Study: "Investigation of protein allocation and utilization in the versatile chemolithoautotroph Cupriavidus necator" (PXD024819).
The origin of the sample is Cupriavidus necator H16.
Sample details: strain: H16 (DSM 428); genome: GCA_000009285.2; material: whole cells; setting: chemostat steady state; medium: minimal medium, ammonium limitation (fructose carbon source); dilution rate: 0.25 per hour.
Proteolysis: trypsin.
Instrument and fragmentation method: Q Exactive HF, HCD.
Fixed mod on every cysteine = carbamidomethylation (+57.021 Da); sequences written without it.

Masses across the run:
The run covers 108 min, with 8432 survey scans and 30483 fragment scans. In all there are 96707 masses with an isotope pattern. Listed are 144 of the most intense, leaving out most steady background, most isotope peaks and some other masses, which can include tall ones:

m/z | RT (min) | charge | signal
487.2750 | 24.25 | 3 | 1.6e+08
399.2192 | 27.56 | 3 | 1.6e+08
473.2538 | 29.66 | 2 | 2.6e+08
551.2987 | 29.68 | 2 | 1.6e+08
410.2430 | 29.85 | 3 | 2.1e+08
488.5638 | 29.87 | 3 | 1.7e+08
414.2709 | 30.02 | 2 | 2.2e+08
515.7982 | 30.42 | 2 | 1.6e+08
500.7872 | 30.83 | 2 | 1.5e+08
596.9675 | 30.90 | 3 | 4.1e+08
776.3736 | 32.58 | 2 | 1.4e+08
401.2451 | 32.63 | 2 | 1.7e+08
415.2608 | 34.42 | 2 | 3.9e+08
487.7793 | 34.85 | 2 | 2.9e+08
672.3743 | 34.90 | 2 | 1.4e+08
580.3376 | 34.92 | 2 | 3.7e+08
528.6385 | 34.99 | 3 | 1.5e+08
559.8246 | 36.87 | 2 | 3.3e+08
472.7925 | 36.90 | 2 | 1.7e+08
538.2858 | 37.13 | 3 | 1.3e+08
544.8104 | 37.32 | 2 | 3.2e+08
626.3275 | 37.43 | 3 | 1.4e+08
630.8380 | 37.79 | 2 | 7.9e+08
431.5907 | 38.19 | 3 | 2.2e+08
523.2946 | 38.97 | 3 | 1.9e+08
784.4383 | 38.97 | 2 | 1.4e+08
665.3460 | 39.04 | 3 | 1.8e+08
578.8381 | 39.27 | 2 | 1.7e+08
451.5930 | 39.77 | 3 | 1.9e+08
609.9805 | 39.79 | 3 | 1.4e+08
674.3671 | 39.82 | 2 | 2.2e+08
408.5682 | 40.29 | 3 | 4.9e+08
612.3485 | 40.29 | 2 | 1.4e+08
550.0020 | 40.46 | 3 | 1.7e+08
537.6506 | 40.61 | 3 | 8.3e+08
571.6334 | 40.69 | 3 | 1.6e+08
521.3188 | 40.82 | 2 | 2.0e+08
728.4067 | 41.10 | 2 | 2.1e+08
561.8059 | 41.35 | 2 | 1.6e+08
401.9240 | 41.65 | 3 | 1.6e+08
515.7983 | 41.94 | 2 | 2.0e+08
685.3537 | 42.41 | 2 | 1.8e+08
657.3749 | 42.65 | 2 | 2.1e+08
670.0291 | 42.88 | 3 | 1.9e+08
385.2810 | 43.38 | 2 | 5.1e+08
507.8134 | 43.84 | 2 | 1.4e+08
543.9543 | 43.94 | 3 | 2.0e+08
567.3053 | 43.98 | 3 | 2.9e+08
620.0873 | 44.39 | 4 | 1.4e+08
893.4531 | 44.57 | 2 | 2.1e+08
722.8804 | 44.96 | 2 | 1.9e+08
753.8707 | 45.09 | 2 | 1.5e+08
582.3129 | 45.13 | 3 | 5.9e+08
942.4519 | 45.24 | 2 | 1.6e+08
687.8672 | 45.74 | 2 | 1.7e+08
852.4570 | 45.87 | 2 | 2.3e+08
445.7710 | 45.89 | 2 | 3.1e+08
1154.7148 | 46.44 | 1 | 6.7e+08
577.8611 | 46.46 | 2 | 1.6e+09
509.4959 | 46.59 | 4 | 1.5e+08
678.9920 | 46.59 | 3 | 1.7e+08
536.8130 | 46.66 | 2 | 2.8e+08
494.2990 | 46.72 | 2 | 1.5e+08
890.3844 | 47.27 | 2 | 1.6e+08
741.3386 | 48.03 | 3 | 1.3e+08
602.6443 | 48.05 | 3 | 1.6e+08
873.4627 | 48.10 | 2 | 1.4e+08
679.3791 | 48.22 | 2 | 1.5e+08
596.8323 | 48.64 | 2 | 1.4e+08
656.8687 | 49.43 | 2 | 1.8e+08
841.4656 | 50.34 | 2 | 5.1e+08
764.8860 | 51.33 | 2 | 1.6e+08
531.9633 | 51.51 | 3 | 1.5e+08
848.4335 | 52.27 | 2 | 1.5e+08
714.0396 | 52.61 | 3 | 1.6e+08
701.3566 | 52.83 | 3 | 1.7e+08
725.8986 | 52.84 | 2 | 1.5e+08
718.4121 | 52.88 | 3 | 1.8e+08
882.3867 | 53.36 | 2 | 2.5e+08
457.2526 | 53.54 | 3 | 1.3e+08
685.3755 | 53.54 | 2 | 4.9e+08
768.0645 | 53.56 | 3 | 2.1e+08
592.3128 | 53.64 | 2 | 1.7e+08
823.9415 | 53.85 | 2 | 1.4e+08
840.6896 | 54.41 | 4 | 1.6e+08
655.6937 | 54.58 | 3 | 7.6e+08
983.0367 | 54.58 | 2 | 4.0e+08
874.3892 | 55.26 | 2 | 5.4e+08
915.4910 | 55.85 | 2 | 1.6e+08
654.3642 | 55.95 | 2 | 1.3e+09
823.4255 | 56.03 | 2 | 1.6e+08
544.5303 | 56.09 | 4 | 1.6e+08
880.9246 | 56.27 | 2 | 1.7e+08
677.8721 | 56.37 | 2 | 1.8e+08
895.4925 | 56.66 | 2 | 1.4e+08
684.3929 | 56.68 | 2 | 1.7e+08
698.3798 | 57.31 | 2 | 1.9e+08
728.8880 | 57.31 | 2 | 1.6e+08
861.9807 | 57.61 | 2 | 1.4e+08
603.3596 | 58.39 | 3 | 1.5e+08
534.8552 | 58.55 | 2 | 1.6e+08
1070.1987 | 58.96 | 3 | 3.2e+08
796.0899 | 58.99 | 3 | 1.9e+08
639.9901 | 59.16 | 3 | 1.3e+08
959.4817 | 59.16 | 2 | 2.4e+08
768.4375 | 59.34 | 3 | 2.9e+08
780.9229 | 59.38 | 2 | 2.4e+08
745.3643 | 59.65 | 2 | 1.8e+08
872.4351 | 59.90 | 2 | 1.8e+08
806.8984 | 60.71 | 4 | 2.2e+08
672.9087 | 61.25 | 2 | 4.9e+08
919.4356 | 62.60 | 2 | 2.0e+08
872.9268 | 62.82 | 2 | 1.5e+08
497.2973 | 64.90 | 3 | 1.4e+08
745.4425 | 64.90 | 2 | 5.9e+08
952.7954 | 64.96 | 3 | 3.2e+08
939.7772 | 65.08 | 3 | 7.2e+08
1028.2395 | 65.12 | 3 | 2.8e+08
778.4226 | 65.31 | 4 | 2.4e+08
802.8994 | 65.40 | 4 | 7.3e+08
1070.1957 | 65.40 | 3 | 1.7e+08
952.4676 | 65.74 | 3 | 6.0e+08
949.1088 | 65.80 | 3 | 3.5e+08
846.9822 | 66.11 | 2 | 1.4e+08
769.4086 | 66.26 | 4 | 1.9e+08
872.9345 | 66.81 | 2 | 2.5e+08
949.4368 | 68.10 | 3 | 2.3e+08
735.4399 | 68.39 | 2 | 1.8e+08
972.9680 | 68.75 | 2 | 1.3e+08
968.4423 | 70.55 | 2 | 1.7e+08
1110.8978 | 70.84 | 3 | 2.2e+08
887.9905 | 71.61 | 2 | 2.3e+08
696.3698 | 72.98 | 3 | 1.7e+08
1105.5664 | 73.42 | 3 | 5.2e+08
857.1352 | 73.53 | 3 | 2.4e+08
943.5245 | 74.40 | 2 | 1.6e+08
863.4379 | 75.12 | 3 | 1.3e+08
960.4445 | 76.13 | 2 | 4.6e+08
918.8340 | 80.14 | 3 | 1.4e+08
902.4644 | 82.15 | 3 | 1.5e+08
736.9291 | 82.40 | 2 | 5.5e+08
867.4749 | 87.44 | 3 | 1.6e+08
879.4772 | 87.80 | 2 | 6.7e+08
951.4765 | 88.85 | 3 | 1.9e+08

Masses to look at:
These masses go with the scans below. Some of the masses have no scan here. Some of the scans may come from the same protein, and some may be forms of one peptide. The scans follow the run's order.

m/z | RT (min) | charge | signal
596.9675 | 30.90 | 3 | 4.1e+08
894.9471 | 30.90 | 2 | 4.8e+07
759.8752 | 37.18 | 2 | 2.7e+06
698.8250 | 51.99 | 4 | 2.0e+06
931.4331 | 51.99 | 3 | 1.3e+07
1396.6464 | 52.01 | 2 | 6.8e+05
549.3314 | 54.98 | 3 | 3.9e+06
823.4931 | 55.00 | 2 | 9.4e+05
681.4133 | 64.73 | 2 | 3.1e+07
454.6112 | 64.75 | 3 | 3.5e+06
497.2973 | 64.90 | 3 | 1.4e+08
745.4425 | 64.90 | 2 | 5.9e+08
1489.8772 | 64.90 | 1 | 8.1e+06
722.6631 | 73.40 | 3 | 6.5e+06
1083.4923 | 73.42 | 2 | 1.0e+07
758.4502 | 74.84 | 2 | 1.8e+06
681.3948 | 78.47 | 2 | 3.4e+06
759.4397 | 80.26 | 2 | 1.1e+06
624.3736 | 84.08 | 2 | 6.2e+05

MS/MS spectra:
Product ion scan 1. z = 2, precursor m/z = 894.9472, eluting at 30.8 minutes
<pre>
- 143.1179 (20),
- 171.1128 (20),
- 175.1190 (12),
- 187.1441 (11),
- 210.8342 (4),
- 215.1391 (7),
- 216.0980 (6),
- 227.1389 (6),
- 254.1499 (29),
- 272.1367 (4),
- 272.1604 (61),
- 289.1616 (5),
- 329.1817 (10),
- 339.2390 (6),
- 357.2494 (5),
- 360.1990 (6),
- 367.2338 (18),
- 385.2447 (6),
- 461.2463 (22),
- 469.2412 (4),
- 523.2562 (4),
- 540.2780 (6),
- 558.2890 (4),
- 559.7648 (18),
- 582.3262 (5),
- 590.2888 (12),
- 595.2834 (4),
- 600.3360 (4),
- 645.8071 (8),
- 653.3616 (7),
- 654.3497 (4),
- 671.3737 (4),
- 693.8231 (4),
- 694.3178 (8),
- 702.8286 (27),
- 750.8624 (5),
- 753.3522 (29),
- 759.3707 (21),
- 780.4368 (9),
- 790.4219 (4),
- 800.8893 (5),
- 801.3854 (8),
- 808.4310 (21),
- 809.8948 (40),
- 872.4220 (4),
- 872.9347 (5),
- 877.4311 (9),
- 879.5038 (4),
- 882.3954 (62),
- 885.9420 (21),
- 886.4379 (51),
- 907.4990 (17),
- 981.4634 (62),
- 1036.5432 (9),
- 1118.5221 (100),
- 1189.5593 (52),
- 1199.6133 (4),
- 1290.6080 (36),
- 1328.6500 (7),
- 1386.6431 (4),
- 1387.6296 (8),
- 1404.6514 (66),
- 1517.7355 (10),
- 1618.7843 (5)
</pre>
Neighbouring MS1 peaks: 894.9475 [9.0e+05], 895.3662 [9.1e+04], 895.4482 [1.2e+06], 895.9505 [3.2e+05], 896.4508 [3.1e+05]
Top hit: GITINTAHVEYETANR
ID confidence: 99%
Lower-ranked matches: none in contention
From: Elongation factor Tu (tuf1, Q0K5Z9)
Marked peaks: a(2) (143.1179); b(2) (171.1128); y(1) (175.1190); int(IT-CO) (187.1441); int(IT) (215.1391); int(NT) (216.0980); b(3)-H2O (254.1499); y(2)-NH3 (272.1367); b(3) (272.1604); y(2) (289.1616); int(TIN) (329.1817); a(4) (357.2494); y(3) (360.1990); b(4)-H2O (367.2338); b(4) (385.2447); y(4) (461.2463); y(9) 2+ (559.7648); b(6)-H2O (582.3262); y(5) (590.2888); y(10) 2+ (595.2834); b(6) (600.3360); y(11) 2+ (645.8071); b(7)-H2O (653.3616); b(7)-NH3 (654.3497); b(7) (671.3737); y(12)-H2O 2+ (693.8231); y(12)-NH3 2+ (694.3178); y(12) 2+ (702.8286); y(6) (753.3522); y(13) 2+ (759.3707); a(8) (780.4368); b(8)-H2O (790.4219); y(14)-H2O 2+ (800.8893); y(14)-NH3 2+ (801.3854); b(8) (808.4310); y(14) 2+ (809.8948); a(9) (879.5038); y(7) (882.3954); p-H2O 2+ (885.9420); p-NH3 2+ (886.4379); b(9) (907.4990); y(8) (981.4634); b(10) (1036.5432); y(9) (1118.5221); y(10) (1189.5593); b(11) (1199.6133); y(11) (1290.6080); b(12) (1328.6500); y(12)-H2O (1386.6431); y(12)-NH3 (1387.6296); y(12) (1404.6514); y(13) (1517.7355); y(14) (1618.7843)

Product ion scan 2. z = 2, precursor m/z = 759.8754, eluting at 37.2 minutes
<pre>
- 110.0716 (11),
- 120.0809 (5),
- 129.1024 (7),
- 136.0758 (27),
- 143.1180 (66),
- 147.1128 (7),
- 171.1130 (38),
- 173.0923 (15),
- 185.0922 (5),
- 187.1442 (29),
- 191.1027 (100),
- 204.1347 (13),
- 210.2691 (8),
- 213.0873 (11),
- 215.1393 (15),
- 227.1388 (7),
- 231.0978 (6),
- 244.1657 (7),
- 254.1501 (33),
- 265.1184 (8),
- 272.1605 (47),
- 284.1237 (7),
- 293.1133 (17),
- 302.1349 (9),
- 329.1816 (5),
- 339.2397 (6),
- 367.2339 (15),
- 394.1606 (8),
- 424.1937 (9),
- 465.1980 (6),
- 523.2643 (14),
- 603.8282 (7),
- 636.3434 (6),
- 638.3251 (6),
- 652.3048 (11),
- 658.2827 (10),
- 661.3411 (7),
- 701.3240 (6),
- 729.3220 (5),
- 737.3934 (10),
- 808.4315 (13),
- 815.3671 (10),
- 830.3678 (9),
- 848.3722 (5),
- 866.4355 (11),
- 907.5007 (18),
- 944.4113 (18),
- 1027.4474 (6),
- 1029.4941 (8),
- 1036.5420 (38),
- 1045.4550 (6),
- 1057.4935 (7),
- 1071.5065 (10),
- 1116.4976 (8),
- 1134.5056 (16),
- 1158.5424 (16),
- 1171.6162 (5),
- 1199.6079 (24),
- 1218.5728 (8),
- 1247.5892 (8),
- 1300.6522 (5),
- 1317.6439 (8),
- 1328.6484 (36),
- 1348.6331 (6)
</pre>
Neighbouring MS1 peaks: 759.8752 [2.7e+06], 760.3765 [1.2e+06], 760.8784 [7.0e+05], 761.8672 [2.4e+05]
Against scan 1, the neutral mass is about 270.14 Da lighter. Recurring here: scan 1's b(2), b(3), b(8), b(9), b(10), b(11) and b(12). Moved by the same mass: that scan's y(4) to 191.1027 (y(2) here), y(9) to 848.3722 (y(7) here), y(12) to 1134.5056 (y(10) here), y(13) to 1247.5892 (y(11) here), y(14) to 1348.6331 (y(12) here).
Top hit: GITINTAHVEYETA
ID confidence: 99%
Lower-ranked matches: none in contention
From: Elongation factor Tu (tuf1, Q0K5Z9)
Marked peaks: immonium H (110.0716); immonium Y (136.0758); a(2) (143.1180); b(2) (171.1130); y(2)-H2O (173.0923); int(IT-CO) (187.1442); y(2) (191.1027); int(ET-H2O) (213.0873); int(IT) (215.1393); int(ET) (231.0978); a(3) (244.1657); b(3)-H2O (254.1501); int(EY-CO) (265.1184); b(3) (272.1605); int(EY) (293.1133); y(3)-H2O (302.1349); int(TIN) (329.1816); b(4)-H2O (367.2339); int(YET) (394.1606); int(NTAH) (424.1937); y(4)-H2O (465.1980); b(8) (808.4315); y(7)-H2O (830.3678); y(7) (848.3722); b(9) (907.5007); b(10) (1036.5420); y(10)-H2O (1116.4976); y(10) (1134.5056); a(11) (1171.6162); b(11) (1199.6079); y(11) (1247.5892); a(12) (1300.6522); b(12) (1328.6484); y(12) (1348.6331)

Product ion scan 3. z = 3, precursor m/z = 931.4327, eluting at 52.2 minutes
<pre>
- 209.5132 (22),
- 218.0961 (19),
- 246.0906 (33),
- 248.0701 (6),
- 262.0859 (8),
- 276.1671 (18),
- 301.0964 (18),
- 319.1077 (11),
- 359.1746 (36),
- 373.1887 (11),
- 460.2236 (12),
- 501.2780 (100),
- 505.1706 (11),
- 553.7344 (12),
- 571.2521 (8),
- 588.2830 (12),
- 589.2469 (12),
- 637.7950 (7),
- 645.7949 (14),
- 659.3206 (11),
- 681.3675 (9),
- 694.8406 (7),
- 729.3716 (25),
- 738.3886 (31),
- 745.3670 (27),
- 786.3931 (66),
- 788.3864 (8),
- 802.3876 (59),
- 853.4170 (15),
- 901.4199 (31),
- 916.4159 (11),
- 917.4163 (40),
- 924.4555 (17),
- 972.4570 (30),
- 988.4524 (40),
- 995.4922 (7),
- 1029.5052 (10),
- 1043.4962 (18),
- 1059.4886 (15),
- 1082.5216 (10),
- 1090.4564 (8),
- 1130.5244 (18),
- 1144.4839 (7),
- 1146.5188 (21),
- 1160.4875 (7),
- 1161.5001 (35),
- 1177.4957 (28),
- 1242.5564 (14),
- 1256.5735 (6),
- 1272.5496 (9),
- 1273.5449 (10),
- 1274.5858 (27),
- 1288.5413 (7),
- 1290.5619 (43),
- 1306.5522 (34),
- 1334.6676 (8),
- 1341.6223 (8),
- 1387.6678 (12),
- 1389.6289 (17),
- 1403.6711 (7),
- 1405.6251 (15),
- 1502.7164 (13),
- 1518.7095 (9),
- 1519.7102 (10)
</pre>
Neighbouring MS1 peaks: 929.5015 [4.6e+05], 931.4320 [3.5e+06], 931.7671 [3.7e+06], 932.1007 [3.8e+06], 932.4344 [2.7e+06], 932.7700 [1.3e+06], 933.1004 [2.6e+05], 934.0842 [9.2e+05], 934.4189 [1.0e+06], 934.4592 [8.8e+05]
Top hit: NMITGAAQMDGAILVCSAADGPM(+15.99)PQTR
ID confidence: 95%
Lower-ranked matches: none in contention
From: Elongation factor Tu (tuf1, Q0K5Z9)
Marked peaks: a(2) (218.0961); b(2) (246.0906); int(CS) (248.0701); y(2) (276.1671); int(CSA-H2O) (301.0964); int(CSA) (319.1077); b(3) (359.1746); y(6) 2+ (373.1887); b(4) (460.2236); y(4) (501.2780); b(6)-NH3 (571.2521); b(6) (588.2830); b(7) (659.3206); y(6)-CH4SO (681.3675); y(7)-CH4SO (738.3886); y(6) (745.3670); y(7) (802.3876); y(8)-CH4SO (853.4170); y(8) (917.4163); y(9)-CH4SO (924.4555); y(9) (988.4524); y(10)-CH4SO (995.4922); y(10) (1059.4886); y(11)-CH4SO (1082.5216); b(11) (1090.4564); b(12)-NH3 (1144.4839); y(11) (1146.5188); b(12) (1161.5001); y(12)-CH4SO (1242.5564); b(13)-H2O (1256.5735); b(13) (1274.5858); y(12)-H2O (1288.5413); y(12) (1306.5522); y(13)-CH4SO (1341.6223); b(14) (1387.6678); y(13) (1405.6251); y(14) (1518.7095); y(14) isotope (1519.7102)

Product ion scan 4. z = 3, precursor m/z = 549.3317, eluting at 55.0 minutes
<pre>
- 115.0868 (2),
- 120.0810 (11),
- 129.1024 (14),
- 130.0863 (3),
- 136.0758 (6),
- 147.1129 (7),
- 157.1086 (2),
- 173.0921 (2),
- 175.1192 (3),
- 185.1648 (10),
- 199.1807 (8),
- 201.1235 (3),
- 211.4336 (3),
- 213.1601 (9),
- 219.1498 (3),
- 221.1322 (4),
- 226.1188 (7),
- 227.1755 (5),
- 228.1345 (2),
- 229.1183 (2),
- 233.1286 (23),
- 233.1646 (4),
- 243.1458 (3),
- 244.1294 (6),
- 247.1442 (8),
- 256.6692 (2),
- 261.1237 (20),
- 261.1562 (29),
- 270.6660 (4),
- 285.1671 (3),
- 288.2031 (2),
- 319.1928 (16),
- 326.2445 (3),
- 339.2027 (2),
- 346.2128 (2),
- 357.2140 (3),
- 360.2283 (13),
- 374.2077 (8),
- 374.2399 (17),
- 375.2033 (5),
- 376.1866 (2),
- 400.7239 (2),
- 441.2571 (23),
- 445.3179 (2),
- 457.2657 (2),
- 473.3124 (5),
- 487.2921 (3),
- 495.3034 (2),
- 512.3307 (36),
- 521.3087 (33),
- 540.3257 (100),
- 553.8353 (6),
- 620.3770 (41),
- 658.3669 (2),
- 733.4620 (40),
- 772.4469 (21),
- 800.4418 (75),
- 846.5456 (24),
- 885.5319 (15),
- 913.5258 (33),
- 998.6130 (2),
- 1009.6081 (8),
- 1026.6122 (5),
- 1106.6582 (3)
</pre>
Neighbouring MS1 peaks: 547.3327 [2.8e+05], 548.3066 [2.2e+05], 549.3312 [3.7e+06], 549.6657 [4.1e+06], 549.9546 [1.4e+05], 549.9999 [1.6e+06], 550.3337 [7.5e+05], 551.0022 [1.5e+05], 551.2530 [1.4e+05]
Top hit: RQVGVPYIIVFLNK
ID confidence: 99%
Lower-ranked matches: none in contention
From: Elongation factor Tu (tuf1, Q0K5Z9)
Marked peaks: immonium F (120.0810); y(1)-H2O (129.1024); y(1)-NH3 (130.0863); immonium Y (136.0758); y(1) (147.1129); int(IV-CO) (185.1648); int(II-CO) (199.1807); int(IV) (213.1601); int(VF-CO) (219.1498); b(4) 2+ (221.1322); int(II) (227.1755); int(QV) (228.1345); int(PY-CO) (233.1286); y(2)-H2O (243.1458); y(2)-NH3 (244.1294); int(VF) (247.1442); int(PY) (261.1237); y(2) (261.1562); b(5) 2+ (270.6660); b(2) (285.1671); b(6) 2+ (319.1928); int(IIV) (326.2445); y(3)-NH3 (357.2140); int(IVF) (360.2283); int(PYI) (374.2077); y(3) (374.2399); int(FLN) (375.2033); b(7) 2+ (400.7239); b(4) (441.2571); b(8) 2+ (457.2657); int(IIVF) (473.3124); int(PYII) (487.2921); a(5) (512.3307); y(4) (521.3087); b(5) (540.3257); y(9) 2+ (553.8353); y(5) (620.3770); y(6) (733.4620); a(7) (772.4469); b(7) (800.4418); y(7) (846.5456); a(8) (885.5319); b(8) (913.5258); a(9) (998.6130); y(8) (1009.6081); b(9) (1026.6122); y(9) (1106.6582)

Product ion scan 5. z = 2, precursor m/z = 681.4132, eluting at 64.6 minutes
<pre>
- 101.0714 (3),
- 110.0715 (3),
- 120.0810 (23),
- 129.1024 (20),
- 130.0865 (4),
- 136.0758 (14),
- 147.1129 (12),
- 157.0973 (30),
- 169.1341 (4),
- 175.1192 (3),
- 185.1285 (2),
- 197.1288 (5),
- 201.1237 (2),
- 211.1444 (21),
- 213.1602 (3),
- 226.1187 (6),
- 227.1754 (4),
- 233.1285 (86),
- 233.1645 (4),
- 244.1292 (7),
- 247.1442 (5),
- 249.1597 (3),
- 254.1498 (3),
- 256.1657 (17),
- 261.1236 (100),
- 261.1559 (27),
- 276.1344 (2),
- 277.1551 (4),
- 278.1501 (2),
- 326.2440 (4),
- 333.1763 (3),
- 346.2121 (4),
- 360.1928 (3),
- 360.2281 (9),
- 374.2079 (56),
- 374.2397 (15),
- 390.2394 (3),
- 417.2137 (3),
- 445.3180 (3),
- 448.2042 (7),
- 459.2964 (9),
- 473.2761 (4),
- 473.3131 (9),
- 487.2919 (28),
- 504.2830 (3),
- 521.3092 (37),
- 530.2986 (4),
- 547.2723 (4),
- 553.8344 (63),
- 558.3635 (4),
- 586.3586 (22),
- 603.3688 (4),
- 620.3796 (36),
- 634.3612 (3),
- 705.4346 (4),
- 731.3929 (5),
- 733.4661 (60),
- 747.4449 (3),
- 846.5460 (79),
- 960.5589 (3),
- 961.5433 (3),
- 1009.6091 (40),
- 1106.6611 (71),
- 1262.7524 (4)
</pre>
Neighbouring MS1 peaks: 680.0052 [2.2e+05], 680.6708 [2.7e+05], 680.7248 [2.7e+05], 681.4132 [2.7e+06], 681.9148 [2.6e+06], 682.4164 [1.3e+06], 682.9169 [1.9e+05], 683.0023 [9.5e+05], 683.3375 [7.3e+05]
Compared with scan 4, the neutral mass is about 284.16 Da lighter. Recurring here: scan 4's y(3), y(4), y(5), y(6), y(7), y(8), y(9) and y(9) 2+. Moved by the same mass: scan 4's b(4) to 157.0973 (b(2) here), b(5) to 256.1657 (b(3) here).
Top hit: VGVPYIIVFLNK
ID confidence: 99%
Lower-ranked matches: none in contention
From: Elongation factor Tu (tuf1, Q0K5Z9)
Marked peaks: immonium F (120.0810); a(2) (129.1024); y(1)-NH3 (130.0865); immonium Y (136.0758); y(1) (147.1129); b(2) (157.0973); int(VP-CO) (169.1341); int(VP) (197.1288); int(IV) (213.1602); int(II) (227.1754); int(PY-CO) (233.1285); y(2)-NH3 (244.1292); int(VF) (247.1442); int(YI-CO) (249.1597); int(GVP) (254.1498); b(3) (256.1657); int(PY) (261.1236); y(2) (261.1559); int(YI) (277.1551); int(IIV) (326.2440); int(VPY) (360.1928); int(IVF) (360.2281); int(PYI) (374.2079); y(3) (374.2397); int(YII) (390.2394); int(GVPY) (417.2137); int(VPYI) (473.2761); int(IIVF) (473.3131); int(PYII) (487.2919); y(4)-NH3 (504.2830); y(4) (521.3092); y(9) 2+ (553.8344); int(PYIIV) (586.3586); y(10) 2+ (603.3688); y(5) (620.3796); y(6) (733.4661); y(7) (846.5460); y(8) (1009.6091); y(9) (1106.6611); y(11) (1262.7524)

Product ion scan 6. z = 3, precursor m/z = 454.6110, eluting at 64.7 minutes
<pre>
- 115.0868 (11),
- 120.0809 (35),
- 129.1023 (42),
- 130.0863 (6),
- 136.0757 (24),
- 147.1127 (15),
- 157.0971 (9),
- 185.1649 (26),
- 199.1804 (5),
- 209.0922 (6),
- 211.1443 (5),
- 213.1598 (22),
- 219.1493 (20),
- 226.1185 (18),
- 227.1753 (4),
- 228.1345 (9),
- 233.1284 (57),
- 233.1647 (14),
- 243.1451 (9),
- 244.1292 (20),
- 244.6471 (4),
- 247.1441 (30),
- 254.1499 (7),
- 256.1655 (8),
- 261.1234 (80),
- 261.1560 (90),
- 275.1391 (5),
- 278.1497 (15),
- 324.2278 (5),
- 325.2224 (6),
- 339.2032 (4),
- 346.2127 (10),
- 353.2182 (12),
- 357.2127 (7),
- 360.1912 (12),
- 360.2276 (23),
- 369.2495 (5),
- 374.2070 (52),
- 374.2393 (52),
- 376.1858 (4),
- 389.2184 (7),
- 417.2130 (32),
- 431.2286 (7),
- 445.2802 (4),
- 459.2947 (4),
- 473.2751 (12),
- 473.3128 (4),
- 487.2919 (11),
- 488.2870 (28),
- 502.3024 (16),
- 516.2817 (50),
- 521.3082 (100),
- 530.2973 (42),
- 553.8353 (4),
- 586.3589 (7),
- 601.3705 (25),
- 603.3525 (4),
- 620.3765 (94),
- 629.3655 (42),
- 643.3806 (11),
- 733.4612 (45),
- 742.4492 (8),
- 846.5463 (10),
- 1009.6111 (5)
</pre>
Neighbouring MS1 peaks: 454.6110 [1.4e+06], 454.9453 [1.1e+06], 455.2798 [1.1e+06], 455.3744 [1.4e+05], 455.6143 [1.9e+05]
The same neutral mass as scan 5, at another charge and at about the same time. Shared peaks include scan 5's y(2), y(3), y(4), y(5), y(6), y(7), y(8) and y(9) 2+.
Top hit: VGVPYIIVFLNK
ID confidence: 99%
Lower-ranked matches: none in contention
From: Elongation factor Tu (tuf1, Q0K5Z9)
Marked peaks: immonium F (120.0809); a(2) (129.1023); y(1)-NH3 (130.0863); immonium Y (136.0757); y(1) (147.1127); b(2) (157.0971); int(IV-CO) (185.1649); int(II-CO) (199.1804); int(IV) (213.1598); int(VF-CO) (219.1493); int(II) (227.1753); int(LN) (228.1345); int(PY-CO) (233.1284); y(2)-H2O (243.1451); y(2)-NH3 (244.1292); int(VF) (247.1441); int(GVP) (254.1499); b(3) (256.1655); int(PY) (261.1234); y(2) (261.1560); a(4) (325.2224); b(4) (353.2182); y(3)-NH3 (357.2127); int(VPY) (360.1912); int(IVF) (360.2276); int(PYI) (374.2070); y(3) (374.2393); int(GVPY) (417.2130); int(VPYI) (473.2751); int(IIVF) (473.3128); int(PYII) (487.2919); a(5) (488.2870); b(5) (516.2817); y(4) (521.3082); y(9) 2+ (553.8353); int(PYIIV) (586.3589); a(6) (601.3705); y(5)-NH3 (603.3525); y(5) (620.3765); b(6) (629.3655); y(6) (733.4612); b(7) (742.4492); y(7) (846.5463); y(8) (1009.6111)

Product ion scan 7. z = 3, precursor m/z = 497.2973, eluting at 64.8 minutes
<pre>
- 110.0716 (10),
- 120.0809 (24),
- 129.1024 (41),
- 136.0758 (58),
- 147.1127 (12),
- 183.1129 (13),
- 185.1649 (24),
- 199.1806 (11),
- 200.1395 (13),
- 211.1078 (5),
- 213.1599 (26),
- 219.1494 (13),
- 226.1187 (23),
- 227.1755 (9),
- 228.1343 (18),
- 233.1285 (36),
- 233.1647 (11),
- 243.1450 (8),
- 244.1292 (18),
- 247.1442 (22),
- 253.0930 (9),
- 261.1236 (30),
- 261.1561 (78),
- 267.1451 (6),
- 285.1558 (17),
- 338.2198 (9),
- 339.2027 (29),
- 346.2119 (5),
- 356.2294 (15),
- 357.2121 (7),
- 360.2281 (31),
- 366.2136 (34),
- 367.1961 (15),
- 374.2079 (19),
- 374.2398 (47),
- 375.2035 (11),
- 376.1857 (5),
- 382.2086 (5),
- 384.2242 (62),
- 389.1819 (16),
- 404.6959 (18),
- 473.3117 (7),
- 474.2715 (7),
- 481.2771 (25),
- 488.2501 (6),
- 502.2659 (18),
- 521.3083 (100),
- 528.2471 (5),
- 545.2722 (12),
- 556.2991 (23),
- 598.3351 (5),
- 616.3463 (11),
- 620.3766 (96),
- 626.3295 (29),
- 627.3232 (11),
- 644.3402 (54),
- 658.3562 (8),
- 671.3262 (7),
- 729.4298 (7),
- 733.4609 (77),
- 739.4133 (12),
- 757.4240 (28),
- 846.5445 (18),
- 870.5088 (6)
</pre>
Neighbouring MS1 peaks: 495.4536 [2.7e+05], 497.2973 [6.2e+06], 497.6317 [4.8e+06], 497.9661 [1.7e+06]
Compared with scan 5, this peptide measures about 128.06 Da heavier. Shared peaks include that scan's y(1), y(2), y(3), y(4), y(5), y(6) and y(7). Shifted by that mass: that scan's b(2) to 285.1558 (b(3) here), b(3) to 384.2242 (b(4) here).
Top hit: QVGVPYIIVFLNK
ID confidence: 99%
Lower-ranked matches: none in contention
From: Elongation factor Tu (tuf1, Q0K5Z9)
Marked peaks: immonium F (120.0809); y(1)-H2O (129.1024); immonium Y (136.0758); y(1) (147.1127); int(IV-CO) (185.1649); int(II-CO) (199.1806); a(2) (200.1395); b(2)-NH3 (211.1078); int(IV) (213.1599); int(VF-CO) (219.1494); int(II) (227.1755); b(2) (228.1343); int(PY-CO) (233.1285); y(2)-H2O (243.1450); y(2)-NH3 (244.1292); int(VF) (247.1442); int(PY) (261.1236); y(2) (261.1561); b(3)-H2O (267.1451); b(3) (285.1558); y(3)-H2O (356.2294); y(3)-NH3 (357.2121); int(IVF) (360.2281); b(4)-H2O (366.2136); b(4)-NH3 (367.1961); int(PYI) (374.2079); y(3) (374.2398); int(FLN) (375.2035); b(4) (384.2242); int(IIVF) (473.3117); int(VFLN) (474.2715); b(5) (481.2771); y(4) (521.3083); a(6) (616.3463); y(5) (620.3766); b(6)-H2O (626.3295); b(6) (644.3402); a(7) (729.4298); y(6) (733.4609); b(7)-H2O (739.4133); b(7) (757.4240); y(7) (846.5445); b(8) (870.5088)

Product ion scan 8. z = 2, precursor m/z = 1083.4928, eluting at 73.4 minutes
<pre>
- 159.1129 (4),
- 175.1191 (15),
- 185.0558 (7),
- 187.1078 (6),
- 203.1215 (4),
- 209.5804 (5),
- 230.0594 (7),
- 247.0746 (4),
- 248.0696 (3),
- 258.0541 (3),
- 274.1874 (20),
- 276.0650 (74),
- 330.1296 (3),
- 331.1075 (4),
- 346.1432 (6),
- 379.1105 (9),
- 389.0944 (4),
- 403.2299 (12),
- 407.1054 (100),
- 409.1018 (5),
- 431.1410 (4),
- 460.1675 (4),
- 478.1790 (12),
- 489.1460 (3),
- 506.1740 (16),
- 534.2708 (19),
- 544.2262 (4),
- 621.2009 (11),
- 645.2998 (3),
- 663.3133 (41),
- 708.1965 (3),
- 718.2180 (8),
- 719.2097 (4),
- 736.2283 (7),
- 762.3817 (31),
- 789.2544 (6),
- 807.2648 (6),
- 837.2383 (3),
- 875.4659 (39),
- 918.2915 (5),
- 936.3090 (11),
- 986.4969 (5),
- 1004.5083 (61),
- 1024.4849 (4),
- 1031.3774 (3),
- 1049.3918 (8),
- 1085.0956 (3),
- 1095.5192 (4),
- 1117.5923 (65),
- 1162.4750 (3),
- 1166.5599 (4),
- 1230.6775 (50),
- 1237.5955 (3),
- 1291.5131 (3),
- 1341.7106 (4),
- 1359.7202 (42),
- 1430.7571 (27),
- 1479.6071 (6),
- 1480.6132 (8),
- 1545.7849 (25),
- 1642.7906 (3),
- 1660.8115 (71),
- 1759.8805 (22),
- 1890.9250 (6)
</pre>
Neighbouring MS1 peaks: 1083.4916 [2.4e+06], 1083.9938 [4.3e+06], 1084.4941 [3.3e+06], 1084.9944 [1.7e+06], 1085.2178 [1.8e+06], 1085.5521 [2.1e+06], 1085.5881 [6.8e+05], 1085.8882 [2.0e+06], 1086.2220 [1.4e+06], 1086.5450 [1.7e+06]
Top hit: CDMVDDAELLELVEMEVR
ID confidence: 99%
Lower-ranked matches: none in contention
From: Elongation factor Tu (tuf1, Q0K5Z9)
Marked peaks: y(1) (175.1191); int(DM) (247.0746); a(2) (248.0696); b(2)-H2O (258.0541); y(2) (274.1874); b(2) (276.0650); int(VDD) (330.1296); int(DMV) (346.1432); a(3) (379.1105); b(3)-H2O (389.0944); y(3) (403.2299); b(3) (407.1054); int(DDAE) (431.1410); a(4) (478.1790); b(4) (506.1740); y(4) (534.2708); b(5) (621.2009); y(5)-H2O (645.2998); y(5) (663.3133); b(6)-H2O (718.2180); b(6) (736.2283); y(6) (762.3817); b(7)-H2O (789.2544); b(7) (807.2648); y(7) (875.4659); b(8)-H2O (918.2915); b(8) (936.3090); y(8)-H2O (986.4969); y(8) (1004.5083); b(9)-H2O (1031.3774); b(9) (1049.3918); y(9) (1117.5923); b(10) (1162.4750); y(10) (1230.6775); b(11) (1291.5131); y(11)-H2O (1341.7106); y(11) (1359.7202); y(12) (1430.7571); y(13) (1545.7849); y(14)-H2O (1642.7906); y(14) (1660.8115); y(15) (1759.8805); y(16) (1890.9250)

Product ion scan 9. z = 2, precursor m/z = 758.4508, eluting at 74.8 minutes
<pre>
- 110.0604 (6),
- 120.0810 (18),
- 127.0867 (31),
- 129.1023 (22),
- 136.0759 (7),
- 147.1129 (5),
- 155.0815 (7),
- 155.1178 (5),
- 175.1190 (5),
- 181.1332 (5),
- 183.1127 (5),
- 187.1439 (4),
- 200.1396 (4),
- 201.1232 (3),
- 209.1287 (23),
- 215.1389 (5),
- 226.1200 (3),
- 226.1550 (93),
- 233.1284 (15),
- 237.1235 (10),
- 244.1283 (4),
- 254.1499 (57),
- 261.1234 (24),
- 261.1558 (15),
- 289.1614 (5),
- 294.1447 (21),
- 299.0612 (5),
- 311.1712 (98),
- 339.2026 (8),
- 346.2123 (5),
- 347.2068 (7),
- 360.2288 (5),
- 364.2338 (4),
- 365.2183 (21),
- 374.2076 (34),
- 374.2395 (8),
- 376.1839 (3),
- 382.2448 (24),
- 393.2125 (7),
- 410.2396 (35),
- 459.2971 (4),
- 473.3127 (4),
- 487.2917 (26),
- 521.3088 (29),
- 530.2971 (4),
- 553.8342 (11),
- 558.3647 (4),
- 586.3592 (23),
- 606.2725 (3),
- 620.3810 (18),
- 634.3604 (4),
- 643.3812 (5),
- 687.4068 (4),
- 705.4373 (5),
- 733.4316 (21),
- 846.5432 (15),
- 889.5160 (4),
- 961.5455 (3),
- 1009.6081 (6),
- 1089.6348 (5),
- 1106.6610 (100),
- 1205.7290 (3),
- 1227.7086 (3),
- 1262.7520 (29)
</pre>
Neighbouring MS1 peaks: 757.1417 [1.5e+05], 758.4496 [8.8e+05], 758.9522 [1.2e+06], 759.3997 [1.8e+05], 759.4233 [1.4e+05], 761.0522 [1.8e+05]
Relative to scan 7, this peptide measures about 26.02 Da heavier. Recurring here: scan 7's y(1), y(2), y(3), y(4), y(5) and y(7). Shifted by that mass: scan 7's b(2) to 254.1499, b(3) to 311.1712, b(4) to 410.2396.
Top hit: (+26.02)-QVGVPYIIVFLNK
ID confidence: 90%
Lower-ranked matches: none in contention
From: Elongation factor Tu (tuf1, Q0K5Z9)
Marked peaks: immonium F (120.0810); a(1) (127.0867); y(1)-H2O (129.1023); immonium Y (136.0759); y(1) (147.1129); b(1) (155.0815); a(2) (226.1550); int(PY-CO) (233.1284); b(2)-NH3 (237.1235); y(2)-NH3 (244.1283); b(2) (254.1499); int(PY) (261.1234); y(2) (261.1558); b(3)-NH3 (294.1447); b(3) (311.1712); int(IVF) (360.2288); int(PYI) (374.2076); y(3) (374.2395); a(4) (382.2448); b(4)-NH3 (393.2125); b(4) (410.2396); int(IIVF) (473.3127); int(PYII) (487.2917); y(4) (521.3088); y(9) 2+ (553.8342); int(PYIIV) (586.3592); y(5) (620.3810); int(PYIIVF) (733.4316); y(7) (846.5432); y(8) (1009.6081); y(9)-NH3 (1089.6348); y(9) (1106.6610); y(10) (1205.7290); y(11) (1262.7520)

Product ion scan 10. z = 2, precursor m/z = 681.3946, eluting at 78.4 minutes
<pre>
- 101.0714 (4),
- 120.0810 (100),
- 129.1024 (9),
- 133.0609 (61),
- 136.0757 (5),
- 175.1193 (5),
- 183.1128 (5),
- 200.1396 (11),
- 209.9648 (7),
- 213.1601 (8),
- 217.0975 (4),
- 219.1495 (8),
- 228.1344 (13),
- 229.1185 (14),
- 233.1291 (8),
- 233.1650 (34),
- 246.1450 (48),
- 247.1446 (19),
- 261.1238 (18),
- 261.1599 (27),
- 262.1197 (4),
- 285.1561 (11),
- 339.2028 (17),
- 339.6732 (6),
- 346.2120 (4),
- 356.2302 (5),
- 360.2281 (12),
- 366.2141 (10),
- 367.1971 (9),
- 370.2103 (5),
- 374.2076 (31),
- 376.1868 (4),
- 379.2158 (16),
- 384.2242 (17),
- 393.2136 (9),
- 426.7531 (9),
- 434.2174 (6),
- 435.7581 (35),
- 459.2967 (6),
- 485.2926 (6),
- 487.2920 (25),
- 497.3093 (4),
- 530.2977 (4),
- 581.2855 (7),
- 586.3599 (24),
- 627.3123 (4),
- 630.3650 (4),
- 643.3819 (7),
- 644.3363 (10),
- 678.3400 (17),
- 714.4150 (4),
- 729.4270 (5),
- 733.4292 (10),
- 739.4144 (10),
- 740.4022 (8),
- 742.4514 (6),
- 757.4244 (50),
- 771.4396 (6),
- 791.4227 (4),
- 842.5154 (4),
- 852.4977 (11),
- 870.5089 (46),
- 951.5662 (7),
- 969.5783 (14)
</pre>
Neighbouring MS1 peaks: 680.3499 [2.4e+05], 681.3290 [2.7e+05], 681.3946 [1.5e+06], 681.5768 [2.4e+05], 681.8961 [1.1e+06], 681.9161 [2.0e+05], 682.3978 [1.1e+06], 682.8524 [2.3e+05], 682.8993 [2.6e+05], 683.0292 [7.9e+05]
Against scan 7, the neutral mass is about 128.10 Da lighter. The peaks in common include scan 7's b(2), b(3), b(4), b(6), b(7) and b(8). Moved by the same mass: that scan's y(2) to 133.0609 (y(1) here), y(3) to 246.1450 (y(2) here), y(4) to 393.2136 (y(3) here).
Top hit: QVGVPYIIVFLN
ID confidence: 99%
Lower-ranked matches: none in contention
From: Elongation factor Tu (tuf1, Q0K5Z9)
Marked peaks: a(1) (101.0714); immonium F (120.0810); y(1) (133.0609); immonium Y (136.0757); a(2) (200.1396); int(IV) (213.1601); int(VF-CO) (219.1495); b(2) (228.1344); y(2)-NH3 (229.1185); int(PY-CO) (233.1291); int(FL-CO) (233.1650); y(2) (246.1450); int(VF) (247.1446); int(PY) (261.1238); int(FL) (261.1599); b(3) (285.1561); a(4) (356.2302); int(IVF) (360.2281); b(4)-H2O (366.2141); b(4)-NH3 (367.1971); int(PYI) (374.2076); y(3)-NH3 (376.1868); b(4) (384.2242); y(3) (393.2136); int(PYII) (487.2920); int(PYIIV) (586.3599); b(6)-NH3 (627.3123); b(6) (644.3363); a(7) (729.4270); int(PYIIVF) (733.4292); b(7)-H2O (739.4144); b(7)-NH3 (740.4022); b(7) (757.4244); a(8) (842.5154); b(8)-H2O (852.4977); b(8) (870.5089); b(9)-H2O (951.5662); b(9) (969.5783)

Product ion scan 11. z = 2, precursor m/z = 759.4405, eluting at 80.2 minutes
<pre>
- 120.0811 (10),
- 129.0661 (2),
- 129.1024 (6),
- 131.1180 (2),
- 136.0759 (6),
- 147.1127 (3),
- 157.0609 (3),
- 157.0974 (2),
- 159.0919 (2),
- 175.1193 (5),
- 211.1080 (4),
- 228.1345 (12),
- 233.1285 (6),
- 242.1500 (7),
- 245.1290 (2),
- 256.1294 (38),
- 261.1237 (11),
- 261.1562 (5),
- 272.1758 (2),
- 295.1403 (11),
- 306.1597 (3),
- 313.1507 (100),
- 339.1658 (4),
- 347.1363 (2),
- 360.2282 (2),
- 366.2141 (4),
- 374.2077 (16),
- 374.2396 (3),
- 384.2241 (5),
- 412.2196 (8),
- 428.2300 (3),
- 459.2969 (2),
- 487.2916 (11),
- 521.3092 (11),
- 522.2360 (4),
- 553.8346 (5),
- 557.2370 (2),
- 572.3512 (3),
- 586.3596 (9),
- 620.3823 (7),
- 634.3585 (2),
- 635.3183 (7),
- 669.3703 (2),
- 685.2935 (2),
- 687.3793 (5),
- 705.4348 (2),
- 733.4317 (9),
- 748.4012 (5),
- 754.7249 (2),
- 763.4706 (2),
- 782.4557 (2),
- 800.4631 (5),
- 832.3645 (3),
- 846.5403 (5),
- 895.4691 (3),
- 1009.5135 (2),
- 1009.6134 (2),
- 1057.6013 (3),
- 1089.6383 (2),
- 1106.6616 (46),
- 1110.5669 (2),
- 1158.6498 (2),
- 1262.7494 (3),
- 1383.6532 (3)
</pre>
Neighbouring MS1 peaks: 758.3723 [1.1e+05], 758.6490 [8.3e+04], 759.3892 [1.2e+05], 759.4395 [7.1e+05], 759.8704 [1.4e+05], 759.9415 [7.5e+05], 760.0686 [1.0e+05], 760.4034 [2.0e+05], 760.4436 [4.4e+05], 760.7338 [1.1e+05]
Relative to scan 7, this peptide measures about 28.00 Da heavier. Shared peaks include scan 7's y(1), y(2), y(3), y(4), y(5) and y(7). Shifted by that mass: scan 7's b(2) to 256.1294, b(3) to 313.1507, b(4) to 412.2196.
Top hit: (+27.99)-QVGVPYIIVFLNK
ID confidence: 90%
Lower-ranked matches: none in contention
From: Elongation factor Tu (tuf1, Q0K5Z9)
Marked peaks: immonium F (120.0811); a(1) (129.0661); y(1)-H2O (129.1024); immonium Y (136.0759); y(1) (147.1127); b(1) (157.0609); int(VG) (157.0974); a(2) (228.1345); int(PY-CO) (233.1285); b(2) (256.1294); int(PY) (261.1237); y(2) (261.1562); b(3)-H2O (295.1403); b(3) (313.1507); int(IVF) (360.2282); int(PYI) (374.2077); y(3) (374.2396); a(4) (384.2241); b(4) (412.2196); int(PYII) (487.2916); y(4) (521.3092); y(9) 2+ (553.8346); int(PYIIV) (586.3596); y(5) (620.3823); int(PYIIVF) (733.4317); y(7) (846.5403); y(8) (1009.6134); y(9)-NH3 (1089.6383); y(9) (1106.6616); y(11) (1262.7494)

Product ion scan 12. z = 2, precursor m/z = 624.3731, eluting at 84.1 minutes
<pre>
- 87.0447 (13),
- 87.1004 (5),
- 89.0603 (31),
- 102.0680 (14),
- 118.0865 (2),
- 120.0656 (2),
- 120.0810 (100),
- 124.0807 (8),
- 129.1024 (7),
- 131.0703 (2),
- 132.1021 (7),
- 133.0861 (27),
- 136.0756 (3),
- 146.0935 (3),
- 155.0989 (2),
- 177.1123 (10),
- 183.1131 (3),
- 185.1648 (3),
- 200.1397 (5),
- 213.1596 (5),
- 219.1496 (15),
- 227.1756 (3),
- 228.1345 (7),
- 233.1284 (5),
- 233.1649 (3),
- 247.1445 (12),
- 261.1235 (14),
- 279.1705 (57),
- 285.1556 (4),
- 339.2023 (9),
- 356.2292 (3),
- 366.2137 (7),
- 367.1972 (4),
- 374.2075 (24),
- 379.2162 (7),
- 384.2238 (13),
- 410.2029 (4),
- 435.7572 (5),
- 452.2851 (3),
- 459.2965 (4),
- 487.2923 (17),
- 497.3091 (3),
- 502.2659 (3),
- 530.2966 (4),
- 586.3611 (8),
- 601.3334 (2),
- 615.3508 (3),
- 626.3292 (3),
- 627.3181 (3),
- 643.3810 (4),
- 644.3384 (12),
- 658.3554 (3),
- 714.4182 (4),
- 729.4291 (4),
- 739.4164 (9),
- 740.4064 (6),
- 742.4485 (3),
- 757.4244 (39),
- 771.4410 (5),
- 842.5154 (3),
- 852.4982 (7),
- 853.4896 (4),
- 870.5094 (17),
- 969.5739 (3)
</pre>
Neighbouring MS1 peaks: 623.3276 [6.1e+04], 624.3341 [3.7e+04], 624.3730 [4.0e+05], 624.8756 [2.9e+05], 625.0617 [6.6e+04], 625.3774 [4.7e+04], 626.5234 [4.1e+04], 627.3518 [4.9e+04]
Compared with scan 10, this peptide measures about 114.04 Da lighter. The peaks in common include scan 10's b(2), b(3), b(4), b(6), b(7), b(8) and b(9). Moved by the same mass: scan 10's y(2) to 132.1021 (y(1) here), y(3) to 279.1705 (y(2) here).
Top hit: QVGVPYIIVFL
ID confidence: 99%
Lower-ranked matches: none in contention
From: Elongation factor Tu (tuf1, Q0K5Z9)
Marked peaks: immonium F (120.0810); y(1) (132.1021); immonium Y (136.0756); int(IV-CO) (185.1648); a(2) (200.1397); int(IV) (213.1596); int(VF-CO) (219.1496); int(II) (227.1756); b(2) (228.1345); int(PY-CO) (233.1284); int(VF) (247.1445); int(PY) (261.1235); y(2) (279.1705); b(3) (285.1556); a(4) (356.2292); b(4)-H2O (366.2137); b(4)-NH3 (367.1972); int(PYI) (374.2075); b(4) (384.2238); int(PYII) (487.2923); int(PYIIV) (586.3611); b(6)-H2O (626.3292); b(6)-NH3 (627.3181); b(6) (644.3384); a(7) (729.4291); b(7)-H2O (739.4164); b(7) (757.4244); a(8) (842.5154); b(8)-H2O (852.4982); b(8)-NH3 (853.4896); b(8) (870.5094); b(9) (969.5739)

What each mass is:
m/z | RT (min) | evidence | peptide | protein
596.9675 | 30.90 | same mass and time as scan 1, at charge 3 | GITINTAHVEYETANR | tuf1
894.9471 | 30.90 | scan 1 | GITINTAHVEYETANR | tuf1
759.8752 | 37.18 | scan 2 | GITINTAHVEYETA | tuf1
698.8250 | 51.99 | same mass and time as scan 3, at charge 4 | NMITGAAQMDGAILVCSAADGPM(+15.99)PQTR | tuf1
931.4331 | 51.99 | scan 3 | NMITGAAQMDGAILVCSAADGPM(+15.99)PQTR | tuf1
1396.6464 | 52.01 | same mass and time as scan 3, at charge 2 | NMITGAAQMDGAILVCSAADGPM(+15.99)PQTR | tuf1
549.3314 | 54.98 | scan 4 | RQVGVPYIIVFLNK | tuf1
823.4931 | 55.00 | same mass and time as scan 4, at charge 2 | RQVGVPYIIVFLNK | tuf1
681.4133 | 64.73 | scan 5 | VGVPYIIVFLNK | tuf1
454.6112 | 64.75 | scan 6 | VGVPYIIVFLNK | tuf1
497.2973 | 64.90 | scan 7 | QVGVPYIIVFLNK | tuf1
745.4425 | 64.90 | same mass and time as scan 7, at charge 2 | QVGVPYIIVFLNK | tuf1
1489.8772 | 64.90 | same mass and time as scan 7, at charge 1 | QVGVPYIIVFLNK | tuf1
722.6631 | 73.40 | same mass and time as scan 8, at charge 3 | CDMVDDAELLELVEMEVR | tuf1
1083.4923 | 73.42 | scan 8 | CDMVDDAELLELVEMEVR | tuf1
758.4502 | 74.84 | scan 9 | (+26.02)-QVGVPYIIVFLNK | tuf1
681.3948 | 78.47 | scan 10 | QVGVPYIIVFLN | tuf1
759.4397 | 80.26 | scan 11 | (+27.99)-QVGVPYIIVFLNK | tuf1
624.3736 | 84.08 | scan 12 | QVGVPYIIVFL | tuf1

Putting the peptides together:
- Scans 1, 2, 3, 4, 5, 6, 7, 8, 9, 10, 11 and 12: 9 peptides of Elongation factor Tu (tuf1, Q0K5Z9). These scans cover residues 60-75, 91-117 and 124-155 of its 396 residues.